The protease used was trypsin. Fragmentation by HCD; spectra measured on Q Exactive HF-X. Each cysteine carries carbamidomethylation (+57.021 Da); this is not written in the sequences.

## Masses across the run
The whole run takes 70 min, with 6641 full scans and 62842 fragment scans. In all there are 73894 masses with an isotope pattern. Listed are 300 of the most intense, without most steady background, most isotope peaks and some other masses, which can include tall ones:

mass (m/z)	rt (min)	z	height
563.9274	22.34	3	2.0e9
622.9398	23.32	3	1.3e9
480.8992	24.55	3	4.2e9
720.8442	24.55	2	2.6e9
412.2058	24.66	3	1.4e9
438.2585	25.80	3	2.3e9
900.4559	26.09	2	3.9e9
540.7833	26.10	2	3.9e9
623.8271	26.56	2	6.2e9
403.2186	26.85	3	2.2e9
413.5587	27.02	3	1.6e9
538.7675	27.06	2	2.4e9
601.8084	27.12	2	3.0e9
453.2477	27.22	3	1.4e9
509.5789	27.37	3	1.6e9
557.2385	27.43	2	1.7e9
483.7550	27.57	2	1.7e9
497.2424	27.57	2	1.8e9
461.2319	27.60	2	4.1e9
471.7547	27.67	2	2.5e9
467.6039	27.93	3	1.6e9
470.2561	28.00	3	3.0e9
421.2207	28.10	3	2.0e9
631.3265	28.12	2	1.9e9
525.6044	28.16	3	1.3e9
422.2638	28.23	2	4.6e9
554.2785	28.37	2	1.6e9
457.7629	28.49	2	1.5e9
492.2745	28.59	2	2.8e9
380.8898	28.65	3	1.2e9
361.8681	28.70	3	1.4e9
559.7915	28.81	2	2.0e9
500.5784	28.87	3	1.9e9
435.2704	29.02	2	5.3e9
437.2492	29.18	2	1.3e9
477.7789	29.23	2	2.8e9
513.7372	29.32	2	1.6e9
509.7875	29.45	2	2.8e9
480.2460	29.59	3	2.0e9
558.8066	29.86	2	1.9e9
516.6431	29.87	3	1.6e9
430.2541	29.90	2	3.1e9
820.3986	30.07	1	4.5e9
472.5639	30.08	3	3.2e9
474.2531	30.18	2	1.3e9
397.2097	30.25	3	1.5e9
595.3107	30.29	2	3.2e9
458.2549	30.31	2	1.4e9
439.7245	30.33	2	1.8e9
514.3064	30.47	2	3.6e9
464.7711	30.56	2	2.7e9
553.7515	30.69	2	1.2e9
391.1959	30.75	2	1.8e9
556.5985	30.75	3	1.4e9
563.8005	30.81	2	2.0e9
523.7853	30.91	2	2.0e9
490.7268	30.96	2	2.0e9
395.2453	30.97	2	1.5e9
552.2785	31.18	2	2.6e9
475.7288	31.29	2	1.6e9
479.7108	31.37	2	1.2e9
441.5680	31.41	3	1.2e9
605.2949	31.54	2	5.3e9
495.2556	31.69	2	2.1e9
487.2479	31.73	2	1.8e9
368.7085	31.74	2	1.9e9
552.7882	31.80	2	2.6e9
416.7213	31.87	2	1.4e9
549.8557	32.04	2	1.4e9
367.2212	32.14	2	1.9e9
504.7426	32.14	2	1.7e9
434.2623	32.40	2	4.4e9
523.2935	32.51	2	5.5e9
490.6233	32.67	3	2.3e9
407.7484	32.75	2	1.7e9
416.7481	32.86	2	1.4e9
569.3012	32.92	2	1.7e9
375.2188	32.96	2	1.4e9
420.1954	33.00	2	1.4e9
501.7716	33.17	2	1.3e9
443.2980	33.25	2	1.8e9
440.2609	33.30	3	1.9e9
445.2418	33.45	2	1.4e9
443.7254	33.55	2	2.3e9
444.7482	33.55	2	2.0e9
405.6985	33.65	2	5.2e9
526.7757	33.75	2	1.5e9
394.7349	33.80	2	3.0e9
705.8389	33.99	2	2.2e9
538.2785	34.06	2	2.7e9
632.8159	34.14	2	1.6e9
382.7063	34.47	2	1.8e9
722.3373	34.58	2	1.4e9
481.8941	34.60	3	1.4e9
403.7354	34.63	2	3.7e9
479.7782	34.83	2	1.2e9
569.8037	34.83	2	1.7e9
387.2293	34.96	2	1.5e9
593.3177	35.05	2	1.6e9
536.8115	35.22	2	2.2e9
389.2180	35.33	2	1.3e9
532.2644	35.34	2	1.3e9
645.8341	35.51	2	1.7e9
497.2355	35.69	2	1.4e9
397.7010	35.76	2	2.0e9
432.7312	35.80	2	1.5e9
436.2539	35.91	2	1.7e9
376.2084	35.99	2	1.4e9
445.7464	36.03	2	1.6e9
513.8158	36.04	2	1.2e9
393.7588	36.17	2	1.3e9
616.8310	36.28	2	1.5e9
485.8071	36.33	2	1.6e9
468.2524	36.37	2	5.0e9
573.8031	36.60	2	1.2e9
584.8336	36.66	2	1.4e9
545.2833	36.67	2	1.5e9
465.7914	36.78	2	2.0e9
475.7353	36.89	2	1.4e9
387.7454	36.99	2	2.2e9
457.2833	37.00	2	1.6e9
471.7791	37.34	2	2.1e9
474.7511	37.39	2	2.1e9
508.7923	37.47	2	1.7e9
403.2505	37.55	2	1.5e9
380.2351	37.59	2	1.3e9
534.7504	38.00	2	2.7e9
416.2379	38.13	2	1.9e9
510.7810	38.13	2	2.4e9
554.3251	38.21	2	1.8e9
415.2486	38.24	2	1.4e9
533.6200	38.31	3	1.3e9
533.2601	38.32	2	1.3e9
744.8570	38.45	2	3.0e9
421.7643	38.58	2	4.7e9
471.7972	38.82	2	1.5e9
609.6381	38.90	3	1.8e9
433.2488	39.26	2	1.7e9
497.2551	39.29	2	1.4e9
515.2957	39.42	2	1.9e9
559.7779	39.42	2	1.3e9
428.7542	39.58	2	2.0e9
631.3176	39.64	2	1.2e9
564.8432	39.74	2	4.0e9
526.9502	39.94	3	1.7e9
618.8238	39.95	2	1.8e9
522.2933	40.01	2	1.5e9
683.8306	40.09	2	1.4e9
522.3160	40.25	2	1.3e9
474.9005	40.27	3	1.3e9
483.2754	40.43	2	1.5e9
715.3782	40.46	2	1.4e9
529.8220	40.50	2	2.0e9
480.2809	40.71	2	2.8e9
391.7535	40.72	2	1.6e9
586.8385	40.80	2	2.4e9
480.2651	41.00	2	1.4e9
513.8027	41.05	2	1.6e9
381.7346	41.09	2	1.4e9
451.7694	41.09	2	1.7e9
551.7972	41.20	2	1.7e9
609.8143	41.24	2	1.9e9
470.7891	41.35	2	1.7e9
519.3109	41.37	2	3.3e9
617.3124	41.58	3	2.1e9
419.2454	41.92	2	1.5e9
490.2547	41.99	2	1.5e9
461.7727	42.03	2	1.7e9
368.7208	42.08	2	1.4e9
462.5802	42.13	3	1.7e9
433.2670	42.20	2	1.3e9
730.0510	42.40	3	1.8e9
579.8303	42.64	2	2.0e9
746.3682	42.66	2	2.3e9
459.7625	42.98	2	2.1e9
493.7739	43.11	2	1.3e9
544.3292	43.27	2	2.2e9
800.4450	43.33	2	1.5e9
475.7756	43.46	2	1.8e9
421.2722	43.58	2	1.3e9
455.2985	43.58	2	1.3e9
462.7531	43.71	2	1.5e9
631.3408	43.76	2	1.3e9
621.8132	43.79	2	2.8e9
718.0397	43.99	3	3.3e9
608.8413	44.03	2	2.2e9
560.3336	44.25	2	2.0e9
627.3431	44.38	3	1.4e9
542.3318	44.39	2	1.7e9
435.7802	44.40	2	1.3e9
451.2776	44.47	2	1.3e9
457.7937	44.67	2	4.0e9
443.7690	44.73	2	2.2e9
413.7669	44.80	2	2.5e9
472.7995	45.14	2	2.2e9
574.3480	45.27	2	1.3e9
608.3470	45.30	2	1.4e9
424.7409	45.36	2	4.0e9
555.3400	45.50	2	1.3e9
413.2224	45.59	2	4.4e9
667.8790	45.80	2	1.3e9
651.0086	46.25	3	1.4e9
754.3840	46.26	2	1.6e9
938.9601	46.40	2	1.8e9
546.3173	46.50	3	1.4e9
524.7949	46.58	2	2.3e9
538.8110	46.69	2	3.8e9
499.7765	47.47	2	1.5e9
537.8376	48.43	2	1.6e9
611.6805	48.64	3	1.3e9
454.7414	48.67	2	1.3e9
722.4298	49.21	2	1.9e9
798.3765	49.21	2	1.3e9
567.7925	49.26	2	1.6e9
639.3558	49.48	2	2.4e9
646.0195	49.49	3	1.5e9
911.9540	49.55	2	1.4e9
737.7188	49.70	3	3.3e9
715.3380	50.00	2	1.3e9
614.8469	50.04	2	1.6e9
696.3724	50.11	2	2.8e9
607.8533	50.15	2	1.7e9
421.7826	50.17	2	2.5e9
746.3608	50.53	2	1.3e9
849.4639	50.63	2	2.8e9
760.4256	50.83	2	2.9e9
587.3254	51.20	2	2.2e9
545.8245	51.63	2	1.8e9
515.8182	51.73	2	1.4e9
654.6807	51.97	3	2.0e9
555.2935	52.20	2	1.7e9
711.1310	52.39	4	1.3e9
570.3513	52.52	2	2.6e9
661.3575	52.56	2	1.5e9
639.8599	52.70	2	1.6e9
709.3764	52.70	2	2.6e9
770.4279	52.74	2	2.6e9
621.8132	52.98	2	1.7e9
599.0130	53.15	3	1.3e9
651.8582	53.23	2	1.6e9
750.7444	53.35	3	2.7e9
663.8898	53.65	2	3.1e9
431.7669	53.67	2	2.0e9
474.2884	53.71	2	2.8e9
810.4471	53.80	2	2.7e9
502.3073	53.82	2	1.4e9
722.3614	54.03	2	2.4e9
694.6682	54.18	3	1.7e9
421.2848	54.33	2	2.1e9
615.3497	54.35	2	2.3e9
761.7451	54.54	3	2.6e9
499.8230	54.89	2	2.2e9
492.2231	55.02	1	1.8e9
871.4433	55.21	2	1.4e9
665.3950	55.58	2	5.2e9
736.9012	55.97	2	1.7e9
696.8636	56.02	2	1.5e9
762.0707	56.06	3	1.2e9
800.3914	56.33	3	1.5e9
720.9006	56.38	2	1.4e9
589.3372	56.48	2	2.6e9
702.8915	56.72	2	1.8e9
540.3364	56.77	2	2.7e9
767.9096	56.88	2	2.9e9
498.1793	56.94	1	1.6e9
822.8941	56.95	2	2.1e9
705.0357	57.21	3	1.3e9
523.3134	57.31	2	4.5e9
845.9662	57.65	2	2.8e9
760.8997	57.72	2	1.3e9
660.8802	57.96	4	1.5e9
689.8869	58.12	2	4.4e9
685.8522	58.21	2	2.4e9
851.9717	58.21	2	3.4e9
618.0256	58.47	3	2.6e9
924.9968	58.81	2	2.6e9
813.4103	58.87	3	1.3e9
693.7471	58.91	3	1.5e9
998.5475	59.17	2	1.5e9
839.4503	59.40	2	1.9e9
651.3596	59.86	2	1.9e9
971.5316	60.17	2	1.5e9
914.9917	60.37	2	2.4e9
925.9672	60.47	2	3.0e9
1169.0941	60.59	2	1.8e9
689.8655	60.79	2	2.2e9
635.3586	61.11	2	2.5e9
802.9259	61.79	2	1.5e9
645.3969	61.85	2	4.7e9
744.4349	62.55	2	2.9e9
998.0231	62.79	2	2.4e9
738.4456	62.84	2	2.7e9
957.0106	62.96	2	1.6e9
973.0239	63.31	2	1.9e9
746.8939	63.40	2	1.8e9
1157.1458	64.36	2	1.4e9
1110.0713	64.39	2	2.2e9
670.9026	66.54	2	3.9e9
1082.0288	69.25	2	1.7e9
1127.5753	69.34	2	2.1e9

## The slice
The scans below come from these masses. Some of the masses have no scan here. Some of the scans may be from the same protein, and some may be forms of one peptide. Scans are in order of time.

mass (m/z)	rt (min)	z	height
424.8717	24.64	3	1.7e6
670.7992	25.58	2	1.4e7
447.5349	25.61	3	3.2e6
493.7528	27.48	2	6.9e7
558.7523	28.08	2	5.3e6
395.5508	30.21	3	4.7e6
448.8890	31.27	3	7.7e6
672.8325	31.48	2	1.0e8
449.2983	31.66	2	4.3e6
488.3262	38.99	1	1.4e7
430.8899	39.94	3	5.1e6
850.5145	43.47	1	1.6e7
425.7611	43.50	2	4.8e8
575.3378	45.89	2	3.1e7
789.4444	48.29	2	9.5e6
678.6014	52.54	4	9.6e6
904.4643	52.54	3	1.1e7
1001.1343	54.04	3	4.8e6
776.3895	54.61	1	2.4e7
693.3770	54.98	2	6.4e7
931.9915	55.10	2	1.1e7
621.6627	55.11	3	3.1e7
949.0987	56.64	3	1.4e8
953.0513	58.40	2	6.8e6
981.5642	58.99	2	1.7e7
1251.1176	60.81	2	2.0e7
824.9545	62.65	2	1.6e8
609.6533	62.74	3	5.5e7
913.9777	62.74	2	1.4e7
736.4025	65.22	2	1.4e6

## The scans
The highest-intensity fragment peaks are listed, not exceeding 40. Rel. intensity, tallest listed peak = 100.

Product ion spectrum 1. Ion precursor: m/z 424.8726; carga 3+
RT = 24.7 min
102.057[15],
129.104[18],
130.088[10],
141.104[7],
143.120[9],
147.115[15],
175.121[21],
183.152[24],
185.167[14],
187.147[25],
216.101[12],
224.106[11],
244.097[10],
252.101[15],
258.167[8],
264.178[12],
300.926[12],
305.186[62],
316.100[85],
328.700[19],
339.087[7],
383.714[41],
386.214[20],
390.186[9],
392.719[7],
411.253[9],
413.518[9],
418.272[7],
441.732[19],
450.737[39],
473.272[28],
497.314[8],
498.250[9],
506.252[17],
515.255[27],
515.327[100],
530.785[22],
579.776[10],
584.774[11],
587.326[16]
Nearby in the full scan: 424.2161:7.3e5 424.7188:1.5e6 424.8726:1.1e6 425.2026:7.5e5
Fragment assignments: 175.121: y1 +R, 264.178: y4(2+) +VPR, 328.700: y5(2+) +E, 386.214: y6(2+) +D, 450.737: y7(2+) +E, 515.255: y8(2+) +E, 579.776: y9(2+) +E, 244.097: b2 +NE, 411.253: y3-NH3, 441.732: y7-H2O(2+), 506.252: y8-H2O(2+), 216.101: a2, 102.057: imm(E)
Best hit: NEEEDEVPRR, 99%

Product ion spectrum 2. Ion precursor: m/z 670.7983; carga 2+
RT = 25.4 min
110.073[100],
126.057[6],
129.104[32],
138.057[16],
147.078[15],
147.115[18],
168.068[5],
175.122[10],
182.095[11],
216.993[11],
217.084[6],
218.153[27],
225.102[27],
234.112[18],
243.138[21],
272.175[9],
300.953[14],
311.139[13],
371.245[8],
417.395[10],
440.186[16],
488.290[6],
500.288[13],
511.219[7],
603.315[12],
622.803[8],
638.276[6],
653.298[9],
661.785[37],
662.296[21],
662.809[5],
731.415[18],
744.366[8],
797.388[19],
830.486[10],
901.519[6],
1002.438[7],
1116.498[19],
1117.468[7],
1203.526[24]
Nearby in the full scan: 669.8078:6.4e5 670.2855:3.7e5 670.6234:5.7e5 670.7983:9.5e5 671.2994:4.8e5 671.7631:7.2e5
Fragment assignments: 175.122: y1 +R, 272.175: y2 +P, 371.245: y3 +V, 500.288: y4 +E, 744.366: y6 +ED, 1002.438: y8 +EE, 1116.498: y9 +N, 1203.526: y10 +S, 225.102: b2 +HS, 661.785: p-H2O(2+), 662.296: p-NH3(2+), 110.073: imm(H)
Best hit: HSNEEEDEVPR, 99%

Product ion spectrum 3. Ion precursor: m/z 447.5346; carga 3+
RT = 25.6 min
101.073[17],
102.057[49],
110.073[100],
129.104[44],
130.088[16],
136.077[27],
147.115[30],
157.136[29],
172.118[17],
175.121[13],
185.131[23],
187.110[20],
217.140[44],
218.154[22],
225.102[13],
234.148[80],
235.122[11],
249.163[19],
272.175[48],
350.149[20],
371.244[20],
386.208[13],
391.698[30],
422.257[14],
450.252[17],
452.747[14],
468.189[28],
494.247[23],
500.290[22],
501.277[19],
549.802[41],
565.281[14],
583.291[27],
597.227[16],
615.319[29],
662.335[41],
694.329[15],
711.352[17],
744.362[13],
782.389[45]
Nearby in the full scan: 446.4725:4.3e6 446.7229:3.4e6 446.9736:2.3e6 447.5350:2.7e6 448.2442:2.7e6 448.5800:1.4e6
Same neutral mass as scan 2, at another charge and at about the same time. The peaks in common include scan 2's b2, y1, y2, y3, y4 and y6.
Fragment assignments: 175.121: y1 +R, 272.175: y2 +P, 371.244: y3 +V, 500.290: y4 +E, 615.319: y5 +D, 744.362: y6 +E, 225.102: b2 +HS, 468.189: b4 +NE, 102.057: imm(E), 110.073: imm(H)
Best hit: HSNEEEDEVPR, 99%

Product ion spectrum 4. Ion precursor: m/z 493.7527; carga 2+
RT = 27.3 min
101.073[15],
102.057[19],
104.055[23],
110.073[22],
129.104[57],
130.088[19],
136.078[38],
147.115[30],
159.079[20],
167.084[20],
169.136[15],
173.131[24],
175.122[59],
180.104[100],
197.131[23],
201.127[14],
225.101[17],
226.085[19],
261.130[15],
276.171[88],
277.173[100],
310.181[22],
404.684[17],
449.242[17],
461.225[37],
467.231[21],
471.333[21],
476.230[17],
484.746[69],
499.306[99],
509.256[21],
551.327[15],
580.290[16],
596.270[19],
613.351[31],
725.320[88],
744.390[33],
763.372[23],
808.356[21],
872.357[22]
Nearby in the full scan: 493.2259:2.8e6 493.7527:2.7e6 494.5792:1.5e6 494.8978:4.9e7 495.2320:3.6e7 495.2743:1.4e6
Fragment assignments: 175.122: y1 +R, 499.306: y4 +PVQ, 613.351: y5 +N, 744.390: y6 +M, 225.101: b2-H2O, 226.085: b2-NH3, 101.073: a1, 484.746: p-H2O(2+), 104.055: imm(M)
Best hit: QNMNPVQR, 99%

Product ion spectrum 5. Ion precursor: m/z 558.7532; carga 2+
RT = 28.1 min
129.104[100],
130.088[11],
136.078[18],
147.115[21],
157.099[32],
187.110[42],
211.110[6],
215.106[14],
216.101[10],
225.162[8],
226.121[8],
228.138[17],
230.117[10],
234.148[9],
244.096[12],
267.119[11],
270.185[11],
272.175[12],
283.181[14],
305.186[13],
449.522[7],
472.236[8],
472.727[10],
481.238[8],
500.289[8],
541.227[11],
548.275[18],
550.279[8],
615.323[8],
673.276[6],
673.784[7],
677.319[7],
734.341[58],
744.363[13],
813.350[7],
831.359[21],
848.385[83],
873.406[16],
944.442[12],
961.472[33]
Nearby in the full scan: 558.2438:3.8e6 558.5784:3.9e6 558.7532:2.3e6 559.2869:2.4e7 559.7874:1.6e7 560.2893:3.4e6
Compared with scan 3, this peptide measures about 224.09 Da lighter. The peaks in common include that scan's y2, y4, y5 and y6. Shifted by that mass: scan 3's b4 to 244.096 (b2 here).
Fragment assignments: 272.175: y2 +PR, 500.289: y4 +EV, 615.323: y5 +D, 744.363: y6 +E, 873.406: y7 +E, 244.096: b2 +NE, 216.101: a2
Best hit: NEEEDEVPR, 80%

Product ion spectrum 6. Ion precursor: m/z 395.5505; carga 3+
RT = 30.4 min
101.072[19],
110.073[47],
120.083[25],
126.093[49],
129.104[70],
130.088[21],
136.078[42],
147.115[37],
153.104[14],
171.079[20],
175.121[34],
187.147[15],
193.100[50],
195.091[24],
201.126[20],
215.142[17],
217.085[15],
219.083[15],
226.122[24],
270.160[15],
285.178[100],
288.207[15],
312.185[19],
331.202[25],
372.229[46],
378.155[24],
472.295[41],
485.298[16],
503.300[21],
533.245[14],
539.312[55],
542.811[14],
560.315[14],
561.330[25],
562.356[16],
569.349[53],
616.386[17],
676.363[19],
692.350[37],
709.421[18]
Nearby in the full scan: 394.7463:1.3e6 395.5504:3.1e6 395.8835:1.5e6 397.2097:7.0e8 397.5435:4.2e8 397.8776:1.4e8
Fragment assignments: 175.121: y1 +R, 288.207: y2 +L, 539.312: y5 +GGH, 270.160: y5(2+), 709.421: y7 +GL, 533.245: b5, 226.122: b2-H2O, 110.073: imm(H)
Best hit: KDMTGLGGHLR, 99%

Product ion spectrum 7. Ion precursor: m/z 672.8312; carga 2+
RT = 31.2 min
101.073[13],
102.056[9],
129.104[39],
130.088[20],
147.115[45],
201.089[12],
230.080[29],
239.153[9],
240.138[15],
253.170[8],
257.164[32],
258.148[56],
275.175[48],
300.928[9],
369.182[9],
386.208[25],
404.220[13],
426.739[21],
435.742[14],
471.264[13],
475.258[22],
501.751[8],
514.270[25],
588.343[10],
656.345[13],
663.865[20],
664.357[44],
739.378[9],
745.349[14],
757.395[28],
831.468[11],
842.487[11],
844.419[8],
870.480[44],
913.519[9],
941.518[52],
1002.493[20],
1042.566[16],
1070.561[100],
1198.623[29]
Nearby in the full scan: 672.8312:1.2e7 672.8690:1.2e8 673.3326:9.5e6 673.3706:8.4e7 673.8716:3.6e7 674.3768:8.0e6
Fragment assignments: 745.349: y6, 844.419: y7 +V, 1002.493: y9 +SA, 501.751: y9(2+), 230.080: b2 +DN
Best hit: DNISAVTHCATR, 90%
Probable co-eluting peptide: LREDAATLAEQK/2 at m/z 672.87, with 147.115: y1, 275.175: y2, 404.220: y3, 475.258: y4, 514.270: b4, 588.343: y5, 656.345: b6, 757.395: b7, 831.468: y8, 870.480: b8, 941.518: b9, 1070.561: b10, 1198.623: b11

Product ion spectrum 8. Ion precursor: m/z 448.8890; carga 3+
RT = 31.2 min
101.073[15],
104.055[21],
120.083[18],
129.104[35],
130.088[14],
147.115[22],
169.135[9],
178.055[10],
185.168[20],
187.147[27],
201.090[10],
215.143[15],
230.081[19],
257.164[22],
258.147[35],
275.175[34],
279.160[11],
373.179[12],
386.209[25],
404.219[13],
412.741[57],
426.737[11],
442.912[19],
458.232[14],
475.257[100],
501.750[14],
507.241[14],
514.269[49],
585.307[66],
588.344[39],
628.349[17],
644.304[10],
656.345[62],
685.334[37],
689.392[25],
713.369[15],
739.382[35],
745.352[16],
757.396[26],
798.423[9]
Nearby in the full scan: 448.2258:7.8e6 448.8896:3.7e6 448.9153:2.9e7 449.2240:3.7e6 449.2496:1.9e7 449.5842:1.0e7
Same neutral mass as scan 7, at another charge and at about the same time. The peaks in common include scan 7's b2, y6 and y9(2+).
Fragment assignments: 507.241: y4, 644.304: y5 +H, 745.352: y6 +T, 373.179: y6(2+), 458.232: y8(2+) +AV, 501.750: y9(2+) +S, 230.081: b2 +DN
Best hit: DNISAVTHCATR, 90%

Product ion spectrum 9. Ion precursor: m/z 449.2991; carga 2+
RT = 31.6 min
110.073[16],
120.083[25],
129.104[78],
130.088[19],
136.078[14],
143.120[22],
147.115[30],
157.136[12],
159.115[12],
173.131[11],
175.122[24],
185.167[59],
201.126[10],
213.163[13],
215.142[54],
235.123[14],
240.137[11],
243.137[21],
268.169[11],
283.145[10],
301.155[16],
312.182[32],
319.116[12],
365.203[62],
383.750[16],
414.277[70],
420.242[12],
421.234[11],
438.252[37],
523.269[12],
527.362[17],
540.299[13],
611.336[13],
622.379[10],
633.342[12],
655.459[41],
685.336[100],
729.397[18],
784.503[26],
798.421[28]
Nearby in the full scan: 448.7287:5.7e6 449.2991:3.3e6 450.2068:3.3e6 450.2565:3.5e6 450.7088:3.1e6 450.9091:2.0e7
Fragment assignments: 147.115: y1 +K, 414.277: y4 +PAV, 527.362: y5 +I, 655.459: y6 +K, 784.503: y7 +E, 243.137: b2 +IE, 129.104: y1-H2O, 130.088: y1-NH3, 383.750: y7-H2O(2+), 215.142: a2, 268.169: internal PAV
Best hit: IEKIPAVK, 99%

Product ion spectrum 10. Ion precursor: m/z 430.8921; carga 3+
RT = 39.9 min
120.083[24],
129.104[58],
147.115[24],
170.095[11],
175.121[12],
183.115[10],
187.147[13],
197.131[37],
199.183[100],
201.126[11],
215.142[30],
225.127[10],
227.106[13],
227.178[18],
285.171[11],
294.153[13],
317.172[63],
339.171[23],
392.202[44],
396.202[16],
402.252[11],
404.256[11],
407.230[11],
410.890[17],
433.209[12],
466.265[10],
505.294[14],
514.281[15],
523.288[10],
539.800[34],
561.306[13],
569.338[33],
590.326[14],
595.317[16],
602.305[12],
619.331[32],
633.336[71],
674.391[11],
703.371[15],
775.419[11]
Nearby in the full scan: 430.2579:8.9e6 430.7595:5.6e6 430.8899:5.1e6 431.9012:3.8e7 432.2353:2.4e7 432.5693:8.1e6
Fragment assignments: 175.121: y1 +R, 433.209: y3 +EE, 561.306: y4 +K, 674.391: y5 +L, 523.288: y8(2+) +EEI, 514.281: y8-H2O(2+)
Best hit: NMEEILKEER, 90%

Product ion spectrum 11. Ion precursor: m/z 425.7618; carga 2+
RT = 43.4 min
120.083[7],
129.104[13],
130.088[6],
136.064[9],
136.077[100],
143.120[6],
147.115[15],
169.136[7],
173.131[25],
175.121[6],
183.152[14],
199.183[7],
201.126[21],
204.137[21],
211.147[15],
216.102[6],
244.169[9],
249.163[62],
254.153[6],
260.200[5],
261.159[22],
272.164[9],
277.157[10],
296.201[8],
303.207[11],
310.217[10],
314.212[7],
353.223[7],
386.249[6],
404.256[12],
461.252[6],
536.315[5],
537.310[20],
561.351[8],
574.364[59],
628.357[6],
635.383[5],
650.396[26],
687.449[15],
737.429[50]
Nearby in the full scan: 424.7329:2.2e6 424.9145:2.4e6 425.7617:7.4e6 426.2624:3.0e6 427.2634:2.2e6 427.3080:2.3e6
Fragment assignments: 147.115: y1 +K, 204.137: y2 +G, 303.207: y3 +V, 404.256: y4 +T, 574.364: y6 +GI, 687.449: y7 +L, 277.157: b2 +YL, 129.104: y1-H2O, 130.088: y1-NH3, 386.249: y4-H2O, 249.163: a2, 254.153: internal GIT-H2O, 272.164: internal GIT, 136.077: imm(Y)
Best hit: YLGITVGK, 98%
Probable co-eluting peptide: ISLIYGGK/2 at m/z 425.76, with 201.126: b2, 261.159: y3, 314.212: b3, 537.310: y5, 650.396: y6, 737.429: y7

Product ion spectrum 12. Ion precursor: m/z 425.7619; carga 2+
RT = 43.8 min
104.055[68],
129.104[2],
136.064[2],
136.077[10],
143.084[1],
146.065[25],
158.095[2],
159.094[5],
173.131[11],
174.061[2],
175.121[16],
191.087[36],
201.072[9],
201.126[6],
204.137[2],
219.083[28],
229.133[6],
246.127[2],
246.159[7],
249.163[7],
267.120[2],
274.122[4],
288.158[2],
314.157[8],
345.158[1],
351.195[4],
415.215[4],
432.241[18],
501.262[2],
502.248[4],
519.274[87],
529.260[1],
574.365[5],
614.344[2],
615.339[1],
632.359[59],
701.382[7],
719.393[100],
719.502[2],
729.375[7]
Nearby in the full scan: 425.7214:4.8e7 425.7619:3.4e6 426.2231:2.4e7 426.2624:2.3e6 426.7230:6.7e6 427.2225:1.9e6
Fragment assignments: 204.137: y2 +GK, 574.365: y6, 249.163: a2, 136.077: imm(Y)
Best hit: YLGITVGK, 90%

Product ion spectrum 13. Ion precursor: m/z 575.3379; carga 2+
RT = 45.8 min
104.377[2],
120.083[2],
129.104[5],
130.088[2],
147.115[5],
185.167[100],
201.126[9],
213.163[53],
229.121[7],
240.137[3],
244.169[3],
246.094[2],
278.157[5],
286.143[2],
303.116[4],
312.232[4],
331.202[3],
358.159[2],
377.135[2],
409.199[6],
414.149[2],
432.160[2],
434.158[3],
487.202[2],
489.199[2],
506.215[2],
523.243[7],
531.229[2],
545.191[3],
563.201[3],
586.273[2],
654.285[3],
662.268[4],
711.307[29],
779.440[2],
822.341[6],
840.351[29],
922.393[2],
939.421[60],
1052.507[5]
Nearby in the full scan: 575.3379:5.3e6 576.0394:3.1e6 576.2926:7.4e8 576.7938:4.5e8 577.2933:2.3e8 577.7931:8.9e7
Fragment assignments: no assignments
Best hit: not identified

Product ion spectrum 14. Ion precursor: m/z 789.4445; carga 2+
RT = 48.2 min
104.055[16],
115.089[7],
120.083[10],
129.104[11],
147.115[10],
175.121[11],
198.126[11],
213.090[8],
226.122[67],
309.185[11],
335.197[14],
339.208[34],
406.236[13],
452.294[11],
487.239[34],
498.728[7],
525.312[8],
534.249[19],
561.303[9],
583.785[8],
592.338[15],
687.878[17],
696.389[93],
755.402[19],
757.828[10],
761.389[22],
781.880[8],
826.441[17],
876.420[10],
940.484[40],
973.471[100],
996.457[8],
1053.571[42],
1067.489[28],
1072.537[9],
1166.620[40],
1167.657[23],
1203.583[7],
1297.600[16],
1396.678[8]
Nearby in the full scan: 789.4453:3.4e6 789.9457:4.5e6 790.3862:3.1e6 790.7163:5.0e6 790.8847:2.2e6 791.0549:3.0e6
Fragment assignments: 147.115: y1 +K, 335.197: y3 +ST, 406.236: y4 +A, 592.338: y6 +SV, 755.402: y7 +Y, 826.441: y8 +A, 940.484: y9 +N, 1053.571: y10 +L, 696.389: y13(2+) +PQL, 525.312: b5, 129.104: y1-H2O, 687.878: y13-NH3(2+), 339.208: internal PQL, 452.294: internal PQLL
Best hit: VSPQLLNAYSVASTK, 99%

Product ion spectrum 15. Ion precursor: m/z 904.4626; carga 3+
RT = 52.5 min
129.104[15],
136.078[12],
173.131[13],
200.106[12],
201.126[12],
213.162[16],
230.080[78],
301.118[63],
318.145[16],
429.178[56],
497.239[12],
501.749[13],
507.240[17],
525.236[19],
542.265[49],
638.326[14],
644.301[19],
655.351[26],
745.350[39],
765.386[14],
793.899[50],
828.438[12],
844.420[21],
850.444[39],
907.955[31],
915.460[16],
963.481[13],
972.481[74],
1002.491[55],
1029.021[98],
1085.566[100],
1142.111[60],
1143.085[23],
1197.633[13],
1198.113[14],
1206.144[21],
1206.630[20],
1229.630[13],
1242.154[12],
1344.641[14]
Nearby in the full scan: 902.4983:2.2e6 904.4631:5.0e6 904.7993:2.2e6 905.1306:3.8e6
Compared with scan 7, this peptide measures about 1366.72 Da heavier. Shared peaks include scan 7's y6, y7, y9 and y9(2+).
Fragment assignments: 507.240: y4, 644.301: y5 +H, 745.350: y6 +T, 844.420: y7 +V, 915.460: y8 +A, 1002.491: y9 +S, 501.749: y9(2+), 1229.630: y11 +NI, 1344.641: y12 +D, 765.386: y14(2+) +GK, 793.899: y15(2+) +G, 850.444: y16(2+) +I, 907.955: y17(2+) +D, 972.481: y18(2+) +E, 1029.021: y19(2+) +L, 1085.566: y20(2+) +L, 1142.111: y21(2+) +L, 1206.144: y22(2+) +Q, 230.080: b2 +ND, 301.118: b3 +A, 429.178: b4 +Q, 542.265: b5 +L, 655.351: b6 +L, 963.481: y18-H2O(2+), 1197.633: y22-NH3(2+), 525.236: b5-NH3, 638.326: b6-NH3, 173.131: internal IS-CO, 200.106: internal AQ, 201.126: internal IS
Best hit: NDAQLLLEDIGGKDNISAVTHCATR, 99%

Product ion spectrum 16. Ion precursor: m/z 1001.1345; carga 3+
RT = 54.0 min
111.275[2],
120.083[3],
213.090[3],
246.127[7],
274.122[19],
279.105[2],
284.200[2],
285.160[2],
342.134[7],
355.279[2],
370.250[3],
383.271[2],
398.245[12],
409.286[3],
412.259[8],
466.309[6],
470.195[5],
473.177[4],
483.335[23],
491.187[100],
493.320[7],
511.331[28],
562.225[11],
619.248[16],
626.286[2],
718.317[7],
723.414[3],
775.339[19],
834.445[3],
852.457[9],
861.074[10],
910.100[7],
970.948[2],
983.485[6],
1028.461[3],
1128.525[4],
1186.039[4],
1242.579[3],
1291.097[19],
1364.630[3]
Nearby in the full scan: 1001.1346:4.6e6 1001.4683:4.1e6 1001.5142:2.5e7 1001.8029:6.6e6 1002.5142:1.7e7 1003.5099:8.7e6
Fragment assignments: 970.948: y16(2+), 1028.461: y17(2+) +D, 1128.525: y19(2+) +SI, 1186.039: y20(2+) +D, 1242.579: y21(2+) +I, 1291.097: y22(2+) +P, 861.074: y22(3+), 1364.630: y23(2+) +F, 910.100: y23(3+), 274.122: b2 +SW, 246.127: a2, 120.083: imm(F)
Best hit: SWFPIDSIDEEVSHSNEEEDEVPRR, 90%

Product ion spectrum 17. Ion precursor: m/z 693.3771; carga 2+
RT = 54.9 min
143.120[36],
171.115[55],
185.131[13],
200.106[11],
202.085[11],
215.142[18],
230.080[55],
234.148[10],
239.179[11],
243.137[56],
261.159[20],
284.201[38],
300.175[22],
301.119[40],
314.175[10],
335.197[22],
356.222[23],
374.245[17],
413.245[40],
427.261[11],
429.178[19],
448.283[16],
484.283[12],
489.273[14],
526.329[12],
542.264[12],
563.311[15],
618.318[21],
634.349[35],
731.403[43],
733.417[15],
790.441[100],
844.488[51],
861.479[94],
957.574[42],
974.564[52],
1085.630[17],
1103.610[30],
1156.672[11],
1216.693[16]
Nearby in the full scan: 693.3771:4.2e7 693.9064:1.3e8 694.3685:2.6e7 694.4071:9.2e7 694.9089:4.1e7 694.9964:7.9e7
Relative to scan 15, the neutral mass is about 1325.63 Da lighter. Recurring here: that scan's b2, b3, b4 and b5.
Fragment assignments: 261.159: y3 +GGK, 374.245: y4 +I, 489.273: y5 +D, 618.318: y6 +E, 731.403: y7 +L, 844.488: y8 +L, 957.574: y9 +L, 1085.630: y10 +Q, 1156.672: y11 +A, 230.080: b2 +ND, 301.119: b3 +A, 429.178: b4 +Q, 542.264: b5 +L, 202.085: a2, 356.222: internal LLE
Best hit: NDAQLLLEDIGGK, 99%
Probable co-eluting peptide: AVLELAGVADITSK/2 at m/z 693.91, with 171.115: b2, 234.148: y2, 284.201: b3, 335.197: y3, 413.245: b4, 448.283: y4, 526.329: b5, 563.311: y5, 634.349: y6, 733.417: y7, 790.441: y8, 861.479: y9, 974.564: y10, 1103.610: y11, 1216.693: y12

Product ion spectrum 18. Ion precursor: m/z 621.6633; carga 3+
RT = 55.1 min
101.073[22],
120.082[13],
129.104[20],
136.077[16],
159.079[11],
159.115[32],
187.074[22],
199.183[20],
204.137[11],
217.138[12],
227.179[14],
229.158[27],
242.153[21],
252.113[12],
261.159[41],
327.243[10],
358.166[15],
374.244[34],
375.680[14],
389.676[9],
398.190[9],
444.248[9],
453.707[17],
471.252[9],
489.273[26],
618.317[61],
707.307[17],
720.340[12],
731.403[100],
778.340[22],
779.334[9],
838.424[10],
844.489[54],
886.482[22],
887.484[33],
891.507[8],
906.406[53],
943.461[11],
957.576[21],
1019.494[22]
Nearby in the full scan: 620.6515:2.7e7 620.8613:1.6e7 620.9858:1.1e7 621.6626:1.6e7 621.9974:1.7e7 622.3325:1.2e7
Relative to scan 17, the neutral mass is about 477.23 Da heavier. Recurring here: scan 17's y3, y4, y5, y6, y7, y8 and y9. Shifted by that mass: scan 17's b2 to 707.307 (b6 here), b3 to 778.340 (b7 here), b4 to 906.406 (b8 here), b5 to 1019.494 (b9 here).
Fragment assignments: 204.137: y2 +GK, 261.159: y3 +G, 374.244: y4 +I, 489.273: y5 +D, 618.317: y6 +E, 731.403: y7 +L, 844.489: y8 +L, 957.576: y9 +L, 187.074: b2 +AD, 707.307: b6, 778.340: b7 +A, 389.676: b7(2+), 906.406: b8 +Q, 453.707: b8(2+), 1019.494: b9 +L, 129.104: y1-H2O, 159.079: a2, 199.183: internal LL-CO, 227.179: internal LL, 242.153: internal QL, 358.166: internal LED, 471.252: internal LLED, 101.073: imm(Q), 136.077: imm(Y)
Best hit: ADYKNDAQLLLEDIGGK, 99%

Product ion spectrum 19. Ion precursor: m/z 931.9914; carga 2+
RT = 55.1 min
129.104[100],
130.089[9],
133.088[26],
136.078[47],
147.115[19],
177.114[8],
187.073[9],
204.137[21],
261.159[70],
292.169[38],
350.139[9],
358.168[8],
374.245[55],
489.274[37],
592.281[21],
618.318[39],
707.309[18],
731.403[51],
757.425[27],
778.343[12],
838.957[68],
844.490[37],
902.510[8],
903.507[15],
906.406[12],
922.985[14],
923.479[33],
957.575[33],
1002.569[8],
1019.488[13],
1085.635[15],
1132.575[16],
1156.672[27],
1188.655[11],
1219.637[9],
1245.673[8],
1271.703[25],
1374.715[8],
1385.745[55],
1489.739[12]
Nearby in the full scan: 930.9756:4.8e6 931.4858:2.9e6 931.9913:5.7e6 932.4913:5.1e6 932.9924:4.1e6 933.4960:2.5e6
The same neutral mass as scan 18, in a different charge state and at about the same time. Shared peaks include that scan's y2, y3, y4, y5, y6, y7, y8 and y9.
Fragment assignments: 147.115: y1 +K, 204.137: y2 +G, 261.159: y3 +G, 374.245: y4 +I, 489.274: y5 +D, 618.318: y6 +E, 731.403: y7 +L, 844.490: y8 +L, 957.575: y9 +L, 1085.635: y10 +Q, 1156.672: y11 +A, 1271.703: y12 +D, 1385.745: y13 +N, 757.425: y14(2+) +K, 838.957: y15(2+) +Y, 187.073: b2 +AD, 350.139: b3 +Y, 592.281: b5 +KN, 707.309: b6 +D, 778.343: b7 +A, 906.406: b8 +Q, 1019.488: b9 +L, 1132.575: b10 +L, 1245.673: b11 +L, 1374.715: b12 +E, 1489.739: b13 +D, 129.104: y1-H2O, 130.089: y1-NH3, 922.985: p-H2O(2+), 923.479: p-NH3(2+), 292.169: internal YK, 358.168: internal LED, 136.078: imm(Y)
Best hit: ADYKNDAQLLLEDIGGK, 99%

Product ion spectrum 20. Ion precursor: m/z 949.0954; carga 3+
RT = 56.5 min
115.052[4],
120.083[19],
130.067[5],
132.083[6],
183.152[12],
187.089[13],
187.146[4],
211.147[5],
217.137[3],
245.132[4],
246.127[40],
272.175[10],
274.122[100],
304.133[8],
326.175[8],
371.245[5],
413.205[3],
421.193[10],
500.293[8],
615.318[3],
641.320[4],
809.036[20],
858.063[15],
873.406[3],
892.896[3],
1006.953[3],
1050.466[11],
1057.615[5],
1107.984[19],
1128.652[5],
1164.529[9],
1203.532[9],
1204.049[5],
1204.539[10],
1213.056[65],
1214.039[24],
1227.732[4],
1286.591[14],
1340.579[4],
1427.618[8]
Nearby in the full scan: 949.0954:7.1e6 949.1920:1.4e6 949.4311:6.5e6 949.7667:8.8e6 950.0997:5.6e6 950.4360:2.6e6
Compared with scan 16, the neutral mass is about 156.12 Da lighter. Shared peaks include that scan's b2. Moved by the same mass, divided by the ion's charge: scan 16's y16(2+) to 892.896 (y15(2+) here), y19(2+) to 1050.466 (y18(2+) here), y20(2+) to 1107.984 (y19(2+) here), y21(2+) to 1164.529 (y20(2+) here), y22(2+) to 1213.056 (y21(2+) here).
Fragment assignments: 272.175: y2 +PR, 371.245: y3 +V, 500.293: y4 +E, 615.318: y5 +D, 873.406: y7 +EE, 1203.532: y10 +SNE, 1340.579: y11 +H, 1427.618: y12 +S, 892.896: y15(2+) +EEV, 1006.953: y17(2+) +ID, 1050.466: y18(2+) +S, 1107.984: y19(2+) +D, 1164.529: y20(2+) +I, 1213.056: y21(2+) +P, 809.036: y21(3+), 1286.591: y22(2+) +F, 858.063: y22(3+), 274.122: b2 +SW, 421.193: b3 +F, 1204.049: y21-H2O(2+), 1204.539: y21-NH3(2+), 246.127: a2, 183.152: internal PI-CO, 211.147: internal PI, 217.137: internal FP-CO, 245.132: internal FP, 326.175: internal PID, 413.205: internal PIDS, 641.320: internal PIDSID, 120.083: imm(F)
Best hit: SWFPIDSIDEEVSHSNEEEDEVPR, 99%

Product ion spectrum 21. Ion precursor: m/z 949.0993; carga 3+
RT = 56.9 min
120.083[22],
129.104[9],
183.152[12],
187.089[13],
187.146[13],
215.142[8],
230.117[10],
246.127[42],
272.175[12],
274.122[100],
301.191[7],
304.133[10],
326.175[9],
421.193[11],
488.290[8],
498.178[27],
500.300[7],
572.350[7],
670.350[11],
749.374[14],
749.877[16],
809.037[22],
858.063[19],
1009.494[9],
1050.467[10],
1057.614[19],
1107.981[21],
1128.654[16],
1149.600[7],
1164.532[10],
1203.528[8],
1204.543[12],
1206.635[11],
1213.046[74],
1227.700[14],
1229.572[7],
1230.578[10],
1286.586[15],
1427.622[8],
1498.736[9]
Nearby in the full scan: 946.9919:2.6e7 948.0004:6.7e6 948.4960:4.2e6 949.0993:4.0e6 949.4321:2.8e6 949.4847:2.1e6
The same precursor as scan 20 and at about the same time. The peaks in common include scan 20's y12, y18(2+), y19(2+), y20(2+), y21(2+), y21(3+), y22(2+) and y22(3+).
Fragment assignments: 272.175: y2 +PR, 1203.528: y10, 1427.622: y12 +SH, 1050.467: y18(2+), 1107.981: y19(2+) +D, 1164.532: y20(2+) +I, 1213.046: y21(2+) +P, 809.037: y21(3+), 1286.586: y22(2+) +F, 858.063: y22(3+), 274.122: b2 +SW, 421.193: b3 +F, 1204.543: y21-NH3(2+), 246.127: a2, 326.175: internal PID, 120.083: imm(F)
Best hit: SWFPIDSIDEEVSHSNEEEDEVPR, 90%

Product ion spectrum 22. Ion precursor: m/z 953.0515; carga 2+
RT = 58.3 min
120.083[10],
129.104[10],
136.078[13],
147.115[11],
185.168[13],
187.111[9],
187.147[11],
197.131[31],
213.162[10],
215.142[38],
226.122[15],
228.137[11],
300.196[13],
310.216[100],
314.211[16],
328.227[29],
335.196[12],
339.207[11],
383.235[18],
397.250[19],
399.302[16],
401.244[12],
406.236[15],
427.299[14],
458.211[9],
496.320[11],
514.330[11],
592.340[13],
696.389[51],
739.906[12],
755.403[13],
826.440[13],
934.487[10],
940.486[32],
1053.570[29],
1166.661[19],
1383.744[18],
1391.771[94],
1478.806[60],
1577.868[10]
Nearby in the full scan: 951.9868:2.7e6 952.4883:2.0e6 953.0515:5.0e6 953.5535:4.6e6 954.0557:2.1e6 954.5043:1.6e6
Compared with scan 14, the neutral mass is about 327.21 Da heavier. Recurring here: that scan's y3, y4, y6, y7, y8, y9, y10 and y13(2+).
Fragment assignments: 147.115: y1 +K, 335.196: y3 +ST, 406.236: y4 +A, 592.340: y6 +SV, 755.403: y7 +Y, 826.440: y8 +A, 940.486: y9 +N, 1053.570: y10 +L, 1166.661: y11 +L, 1391.771: y13 +PQ, 696.389: y13(2+), 1478.806: y14 +S, 739.906: y14(2+), 1577.868: y15 +V, 215.142: b2 +IT, 328.227: b3 +L, 427.299: b4 +V, 514.330: b5 +S, 129.104: y1-H2O, 197.131: b2-H2O, 310.216: b3-H2O, 496.320: b5-H2O, 187.147: a2, 399.302: a4, 185.168: internal LV-CO, 187.111: internal VS, 213.162: internal LV, 226.122: internal PQ, 228.137: internal LN, 300.196: internal LVS, 314.211: internal TLV, 339.207: internal PQL, 397.250: internal LVSP, 401.244: internal TLVS, 136.078: imm(Y)
Best hit: ITLVSPQLLNAYSVASTK, 99%

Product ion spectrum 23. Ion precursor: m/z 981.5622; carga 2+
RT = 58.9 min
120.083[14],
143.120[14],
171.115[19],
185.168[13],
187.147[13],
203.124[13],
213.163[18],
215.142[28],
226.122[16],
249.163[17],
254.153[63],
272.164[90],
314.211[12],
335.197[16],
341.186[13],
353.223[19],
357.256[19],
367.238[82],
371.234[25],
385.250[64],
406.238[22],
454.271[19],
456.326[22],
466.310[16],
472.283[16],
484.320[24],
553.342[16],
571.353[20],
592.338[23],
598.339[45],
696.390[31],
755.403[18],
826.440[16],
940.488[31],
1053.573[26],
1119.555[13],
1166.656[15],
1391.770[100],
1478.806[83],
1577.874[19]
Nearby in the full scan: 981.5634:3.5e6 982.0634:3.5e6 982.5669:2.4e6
Relative to scan 22, the neutral mass is about 57.02 Da heavier. Shared peaks include scan 22's y8, y9, y10, y11, y13, y13(2+), y14 and y15. Moved by the same mass: that scan's b2 to 272.164 (b3 here), b3 to 385.250 (b4 here), b4 to 484.320 (b5 here), b5 to 571.353 (b6 here).
Fragment assignments: 335.197: y3 +STK, 406.238: y4 +A, 592.338: y6 +SV, 755.403: y7 +Y, 826.440: y8 +A, 940.488: y9 +N, 1053.573: y10 +L, 1166.656: y11 +L, 1391.770: y13 +PQ, 696.390: y13(2+), 1478.806: y14 +S, 1577.874: y15 +V, 171.115: b2 +GI, 272.164: b3 +T, 385.250: b4 +L, 484.320: b5 +V, 571.353: b6 +S, 254.153: b3-H2O, 367.238: b4-H2O, 466.310: b5-H2O, 553.342: b6-H2O, 143.120: a2, 357.256: a4, 456.326: a5, 185.168: internal LV-CO, 187.147: internal IT-CO, 213.163: internal LV, 215.142: internal IT, 226.122: internal PQ, 314.211: internal TLV
Best hit: GITLVSPQLLNAYSVASTK, 99%

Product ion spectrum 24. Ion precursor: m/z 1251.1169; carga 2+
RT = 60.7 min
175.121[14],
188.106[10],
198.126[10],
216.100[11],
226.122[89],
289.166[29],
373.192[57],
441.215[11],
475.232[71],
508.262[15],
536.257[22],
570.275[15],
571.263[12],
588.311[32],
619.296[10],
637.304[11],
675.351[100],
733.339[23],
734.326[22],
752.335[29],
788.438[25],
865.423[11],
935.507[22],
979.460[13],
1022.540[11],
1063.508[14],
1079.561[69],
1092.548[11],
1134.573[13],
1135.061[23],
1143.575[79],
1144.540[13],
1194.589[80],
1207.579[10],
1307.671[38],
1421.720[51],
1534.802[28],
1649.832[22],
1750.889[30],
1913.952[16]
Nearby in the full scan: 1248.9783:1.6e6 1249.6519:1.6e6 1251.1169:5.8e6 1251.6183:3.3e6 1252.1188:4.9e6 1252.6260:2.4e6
Fragment assignments: 175.121: y1 +R, 289.166: y2 +N, 475.232: y4 +GE, 675.351: y6 +SL, 788.438: y7 +I, 935.507: y8 +F, 1022.540: y9 +S, 1079.561: y10 +G, 1194.589: y11 +D, 1307.671: y12 +I, 1421.720: y13 +N, 1534.802: y14 +L, 1649.832: y15 +D, 1750.889: y16 +T, 1913.952: y17 +Y, 1143.575: y20(2+) +PQF, 216.100: b2 +NT, 441.215: b4 +PQ, 1134.573: y20-H2O(2+), 1135.061: y20-NH3(2+), 570.275: b5-H2O, 571.263: b5-NH3, 733.339: b6-H2O, 734.326: b6-NH3, 188.106: a2, 198.126: internal PQ-CO, 226.122: internal PQ, 373.192: internal PQF, 536.257: internal PQFY, 637.304: internal PQFYT, 752.335: internal PQFYTD
Best hit: NTPQFYTDLNIDGSFISLGENR, 99%

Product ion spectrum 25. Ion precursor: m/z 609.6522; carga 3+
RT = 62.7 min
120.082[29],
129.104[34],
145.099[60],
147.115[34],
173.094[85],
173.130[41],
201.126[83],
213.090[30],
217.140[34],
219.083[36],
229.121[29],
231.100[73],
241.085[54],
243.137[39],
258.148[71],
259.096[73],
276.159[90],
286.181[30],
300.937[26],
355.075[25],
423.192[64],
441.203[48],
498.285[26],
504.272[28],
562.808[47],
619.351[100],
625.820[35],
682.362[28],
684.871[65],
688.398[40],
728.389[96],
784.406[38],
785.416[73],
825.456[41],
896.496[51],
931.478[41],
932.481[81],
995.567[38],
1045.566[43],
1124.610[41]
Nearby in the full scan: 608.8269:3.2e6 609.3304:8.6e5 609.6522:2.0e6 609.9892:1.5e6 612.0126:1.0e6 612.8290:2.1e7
Fragment assignments: 147.115: y1 +K, 276.159: y2 +E, 504.272: y4 +LD, 688.398: y6 +AI, 825.456: y7 +H, 896.496: y8 +A, 995.567: y9 +V, 498.285: y9(2+), 1124.610: y10 +E, 562.808: y10(2+), 619.351: y11(2+) +I, 684.871: y12(2+) +M, 728.389: y13(2+) +S, 259.096: b2 +EE, 129.104: y1-H2O, 258.148: y2-H2O, 241.085: b2-H2O, 441.203: b4-H2O, 231.100: a2, 173.130: internal LS-CO, 201.126: internal LS, 219.083: internal SM, 229.121: internal EV, 243.137: internal EL
Best hit: EELSMIEVAHAILDEK, 99%

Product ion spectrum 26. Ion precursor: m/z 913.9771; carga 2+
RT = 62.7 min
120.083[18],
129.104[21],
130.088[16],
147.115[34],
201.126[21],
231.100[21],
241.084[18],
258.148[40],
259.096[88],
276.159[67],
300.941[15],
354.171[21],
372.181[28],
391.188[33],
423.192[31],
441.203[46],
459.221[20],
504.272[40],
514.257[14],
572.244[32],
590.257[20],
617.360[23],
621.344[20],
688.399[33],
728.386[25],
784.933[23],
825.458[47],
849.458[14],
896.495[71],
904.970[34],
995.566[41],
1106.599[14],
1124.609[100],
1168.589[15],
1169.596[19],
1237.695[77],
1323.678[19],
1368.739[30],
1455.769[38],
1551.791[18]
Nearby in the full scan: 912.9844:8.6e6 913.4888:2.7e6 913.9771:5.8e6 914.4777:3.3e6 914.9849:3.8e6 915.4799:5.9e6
Same neutral mass as scan 25, in a different charge state and at about the same time. The peaks in common include scan 25's y2, y4, y6, y7, y8, y9, y10 and y13(2+).
Fragment assignments: 147.115: y1 +K, 276.159: y2 +E, 391.188: y3 +D, 504.272: y4 +L, 617.360: y5 +I, 688.399: y6 +A, 825.458: y7 +H, 896.495: y8 +A, 995.566: y9 +V, 1124.609: y10 +E, 1237.695: y11 +I, 1368.739: y12 +M, 1455.769: y13 +S, 728.386: y13(2+), 784.933: y14(2+) +L, 849.458: y15(2+) +E, 259.096: b2 +EE, 372.181: b3 +L, 590.257: b5 +SM, 1323.678: b12, 1551.791: b14 +LD, 129.104: y1-H2O, 130.088: y1-NH3, 258.148: y2-H2O, 1106.599: y10-H2O, 241.084: b2-H2O, 354.171: b3-H2O, 441.203: b4-H2O, 572.244: b5-H2O, 231.100: a2, 904.970: p-H2O(2+), 201.126: internal LS
Best hit: EELSMIEVAHAILDEK, 99%

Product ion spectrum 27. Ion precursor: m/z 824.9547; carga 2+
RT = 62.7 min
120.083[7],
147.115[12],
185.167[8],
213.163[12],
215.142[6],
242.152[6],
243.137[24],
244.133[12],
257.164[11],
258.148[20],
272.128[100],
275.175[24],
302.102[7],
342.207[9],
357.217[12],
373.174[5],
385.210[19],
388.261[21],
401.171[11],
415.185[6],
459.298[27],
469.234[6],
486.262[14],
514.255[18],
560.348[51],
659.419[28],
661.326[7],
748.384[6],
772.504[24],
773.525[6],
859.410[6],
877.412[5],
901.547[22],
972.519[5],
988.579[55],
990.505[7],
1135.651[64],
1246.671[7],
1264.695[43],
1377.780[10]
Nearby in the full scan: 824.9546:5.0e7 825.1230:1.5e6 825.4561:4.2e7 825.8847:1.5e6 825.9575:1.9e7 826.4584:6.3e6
Fragment assignments: 147.115: y1 +K, 275.175: y2 +Q, 388.261: y3 +I, 459.298: y4 +A, 560.348: y5 +T, 659.419: y6 +V, 772.504: y7 +L, 901.547: y8 +E, 988.579: y9 +S, 1135.651: y10 +F, 1264.695: y11 +E, 1377.780: y12 +L, 272.128: b3 +GDV, 385.210: b4 +L, 514.255: b5 +E, 661.326: b6 +F, 877.412: b8 +SE, 257.164: y2-H2O, 258.148: y2-NH3, 244.133: a3, 357.217: a4, 486.262: a5, 185.167: internal VL-CO, 213.163: internal VL, 215.142: internal LE-CO, 242.152: internal IQ, 243.137: internal LE, 342.207: internal VLE, 120.083: imm(F)
Best hit: GDVLEFSELVTAIQK, 99%

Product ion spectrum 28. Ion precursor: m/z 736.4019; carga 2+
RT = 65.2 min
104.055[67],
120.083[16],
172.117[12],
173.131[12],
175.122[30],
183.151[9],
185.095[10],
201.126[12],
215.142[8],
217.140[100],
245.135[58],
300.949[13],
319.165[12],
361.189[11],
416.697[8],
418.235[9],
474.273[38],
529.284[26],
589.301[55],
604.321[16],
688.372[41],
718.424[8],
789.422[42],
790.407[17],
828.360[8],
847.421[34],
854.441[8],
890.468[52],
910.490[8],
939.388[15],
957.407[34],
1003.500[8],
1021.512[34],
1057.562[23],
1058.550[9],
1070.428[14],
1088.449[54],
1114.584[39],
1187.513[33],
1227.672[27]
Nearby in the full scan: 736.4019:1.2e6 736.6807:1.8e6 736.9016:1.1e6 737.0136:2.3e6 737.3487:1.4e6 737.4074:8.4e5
Fragment assignments: 319.165: y3 +GDK, 418.235: y4 +V, 604.321: y5 +W, 790.407: y6 +W, 847.421: y7 +G, 1057.562: y9 +PI, 529.284: y9(2+), 1114.584: y10 +G, 1227.672: y11 +L, 245.135: b2 +MI, 217.140: a2, 104.055: imm(M)
Best hit: MILGPIGWWVGDK, 99%

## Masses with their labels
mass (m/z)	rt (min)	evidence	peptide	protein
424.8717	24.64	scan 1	NEEEDEVPRR	rpoE
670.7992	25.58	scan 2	HSNEEEDEVPR	rpoE
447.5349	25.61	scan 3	HSNEEEDEVPR	rpoE
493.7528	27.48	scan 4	QNMNPVQR	treP
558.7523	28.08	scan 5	NEEEDEVPR (uncertain)	rpoE, if the peptide is right
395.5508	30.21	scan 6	KDMTGLGGHLR	Bax inhibitor-1/YccA family protein (A0AAW9JMJ3)
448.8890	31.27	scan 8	DNISAVTHCATR	treP
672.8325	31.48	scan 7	DNISAVTHCATR	treP
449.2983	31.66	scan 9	IEKIPAVK	treP
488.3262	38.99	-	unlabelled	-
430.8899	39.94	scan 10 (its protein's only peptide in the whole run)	NMEEILKEER	DUF1433 domain-containing protein (A0AAW9KC59) (rests on one peptide)
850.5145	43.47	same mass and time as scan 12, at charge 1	YLGITVGK	rpoE
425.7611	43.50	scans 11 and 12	YLGITVGK	rpoE
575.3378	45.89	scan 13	unlabelled	-
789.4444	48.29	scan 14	VSPQLLNAYSVASTK	treP
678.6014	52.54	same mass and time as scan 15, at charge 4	NDAQLLLEDIGGKDNISAVTHCATR	treP
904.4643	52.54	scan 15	NDAQLLLEDIGGKDNISAVTHCATR	treP
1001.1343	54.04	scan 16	SWFPIDSIDEEVSHSNEEEDEVPRR	rpoE
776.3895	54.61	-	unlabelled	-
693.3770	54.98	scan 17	NDAQLLLEDIGGK	treP
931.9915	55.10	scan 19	ADYKNDAQLLLEDIGGK	treP
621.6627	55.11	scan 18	ADYKNDAQLLLEDIGGK	treP
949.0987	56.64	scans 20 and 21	SWFPIDSIDEEVSHSNEEEDEVPR	rpoE
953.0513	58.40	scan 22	ITLVSPQLLNAYSVASTK	treP
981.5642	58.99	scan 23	GITLVSPQLLNAYSVASTK	treP
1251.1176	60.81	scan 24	NTPQFYTDLNIDGSFISLGENR	rpoE
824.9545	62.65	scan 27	GDVLEFSELVTAIQK	rpoE
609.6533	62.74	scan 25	EELSMIEVAHAILDEK	rpoE
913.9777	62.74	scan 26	EELSMIEVAHAILDEK	rpoE
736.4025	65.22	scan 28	MILGPIGWWVGDK	treP

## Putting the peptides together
- Scans 1, 2, 3, 11, 12, 16, 20, 21, 24, 25, 26 and 27: 8 peptides of Probable DNA-directed RNA polymerase subunit delta (rpoE, A0AAW9JTI0). These scans cover residues 12-50, 54-75 and 80-104 of its 204 residues. Scan 5 may belong here too.
- Scans 4, 7, 8, 9, 14, 15, 17, 18, 19, 22, 23 and 28: 10 peptides of PTS system trehalose-specific EIIBC component (treP, A0AAW9K8C0). These scans cover residues 2-30, 46-53, 97-104, 194-212 and 279-291 of its 480 residues.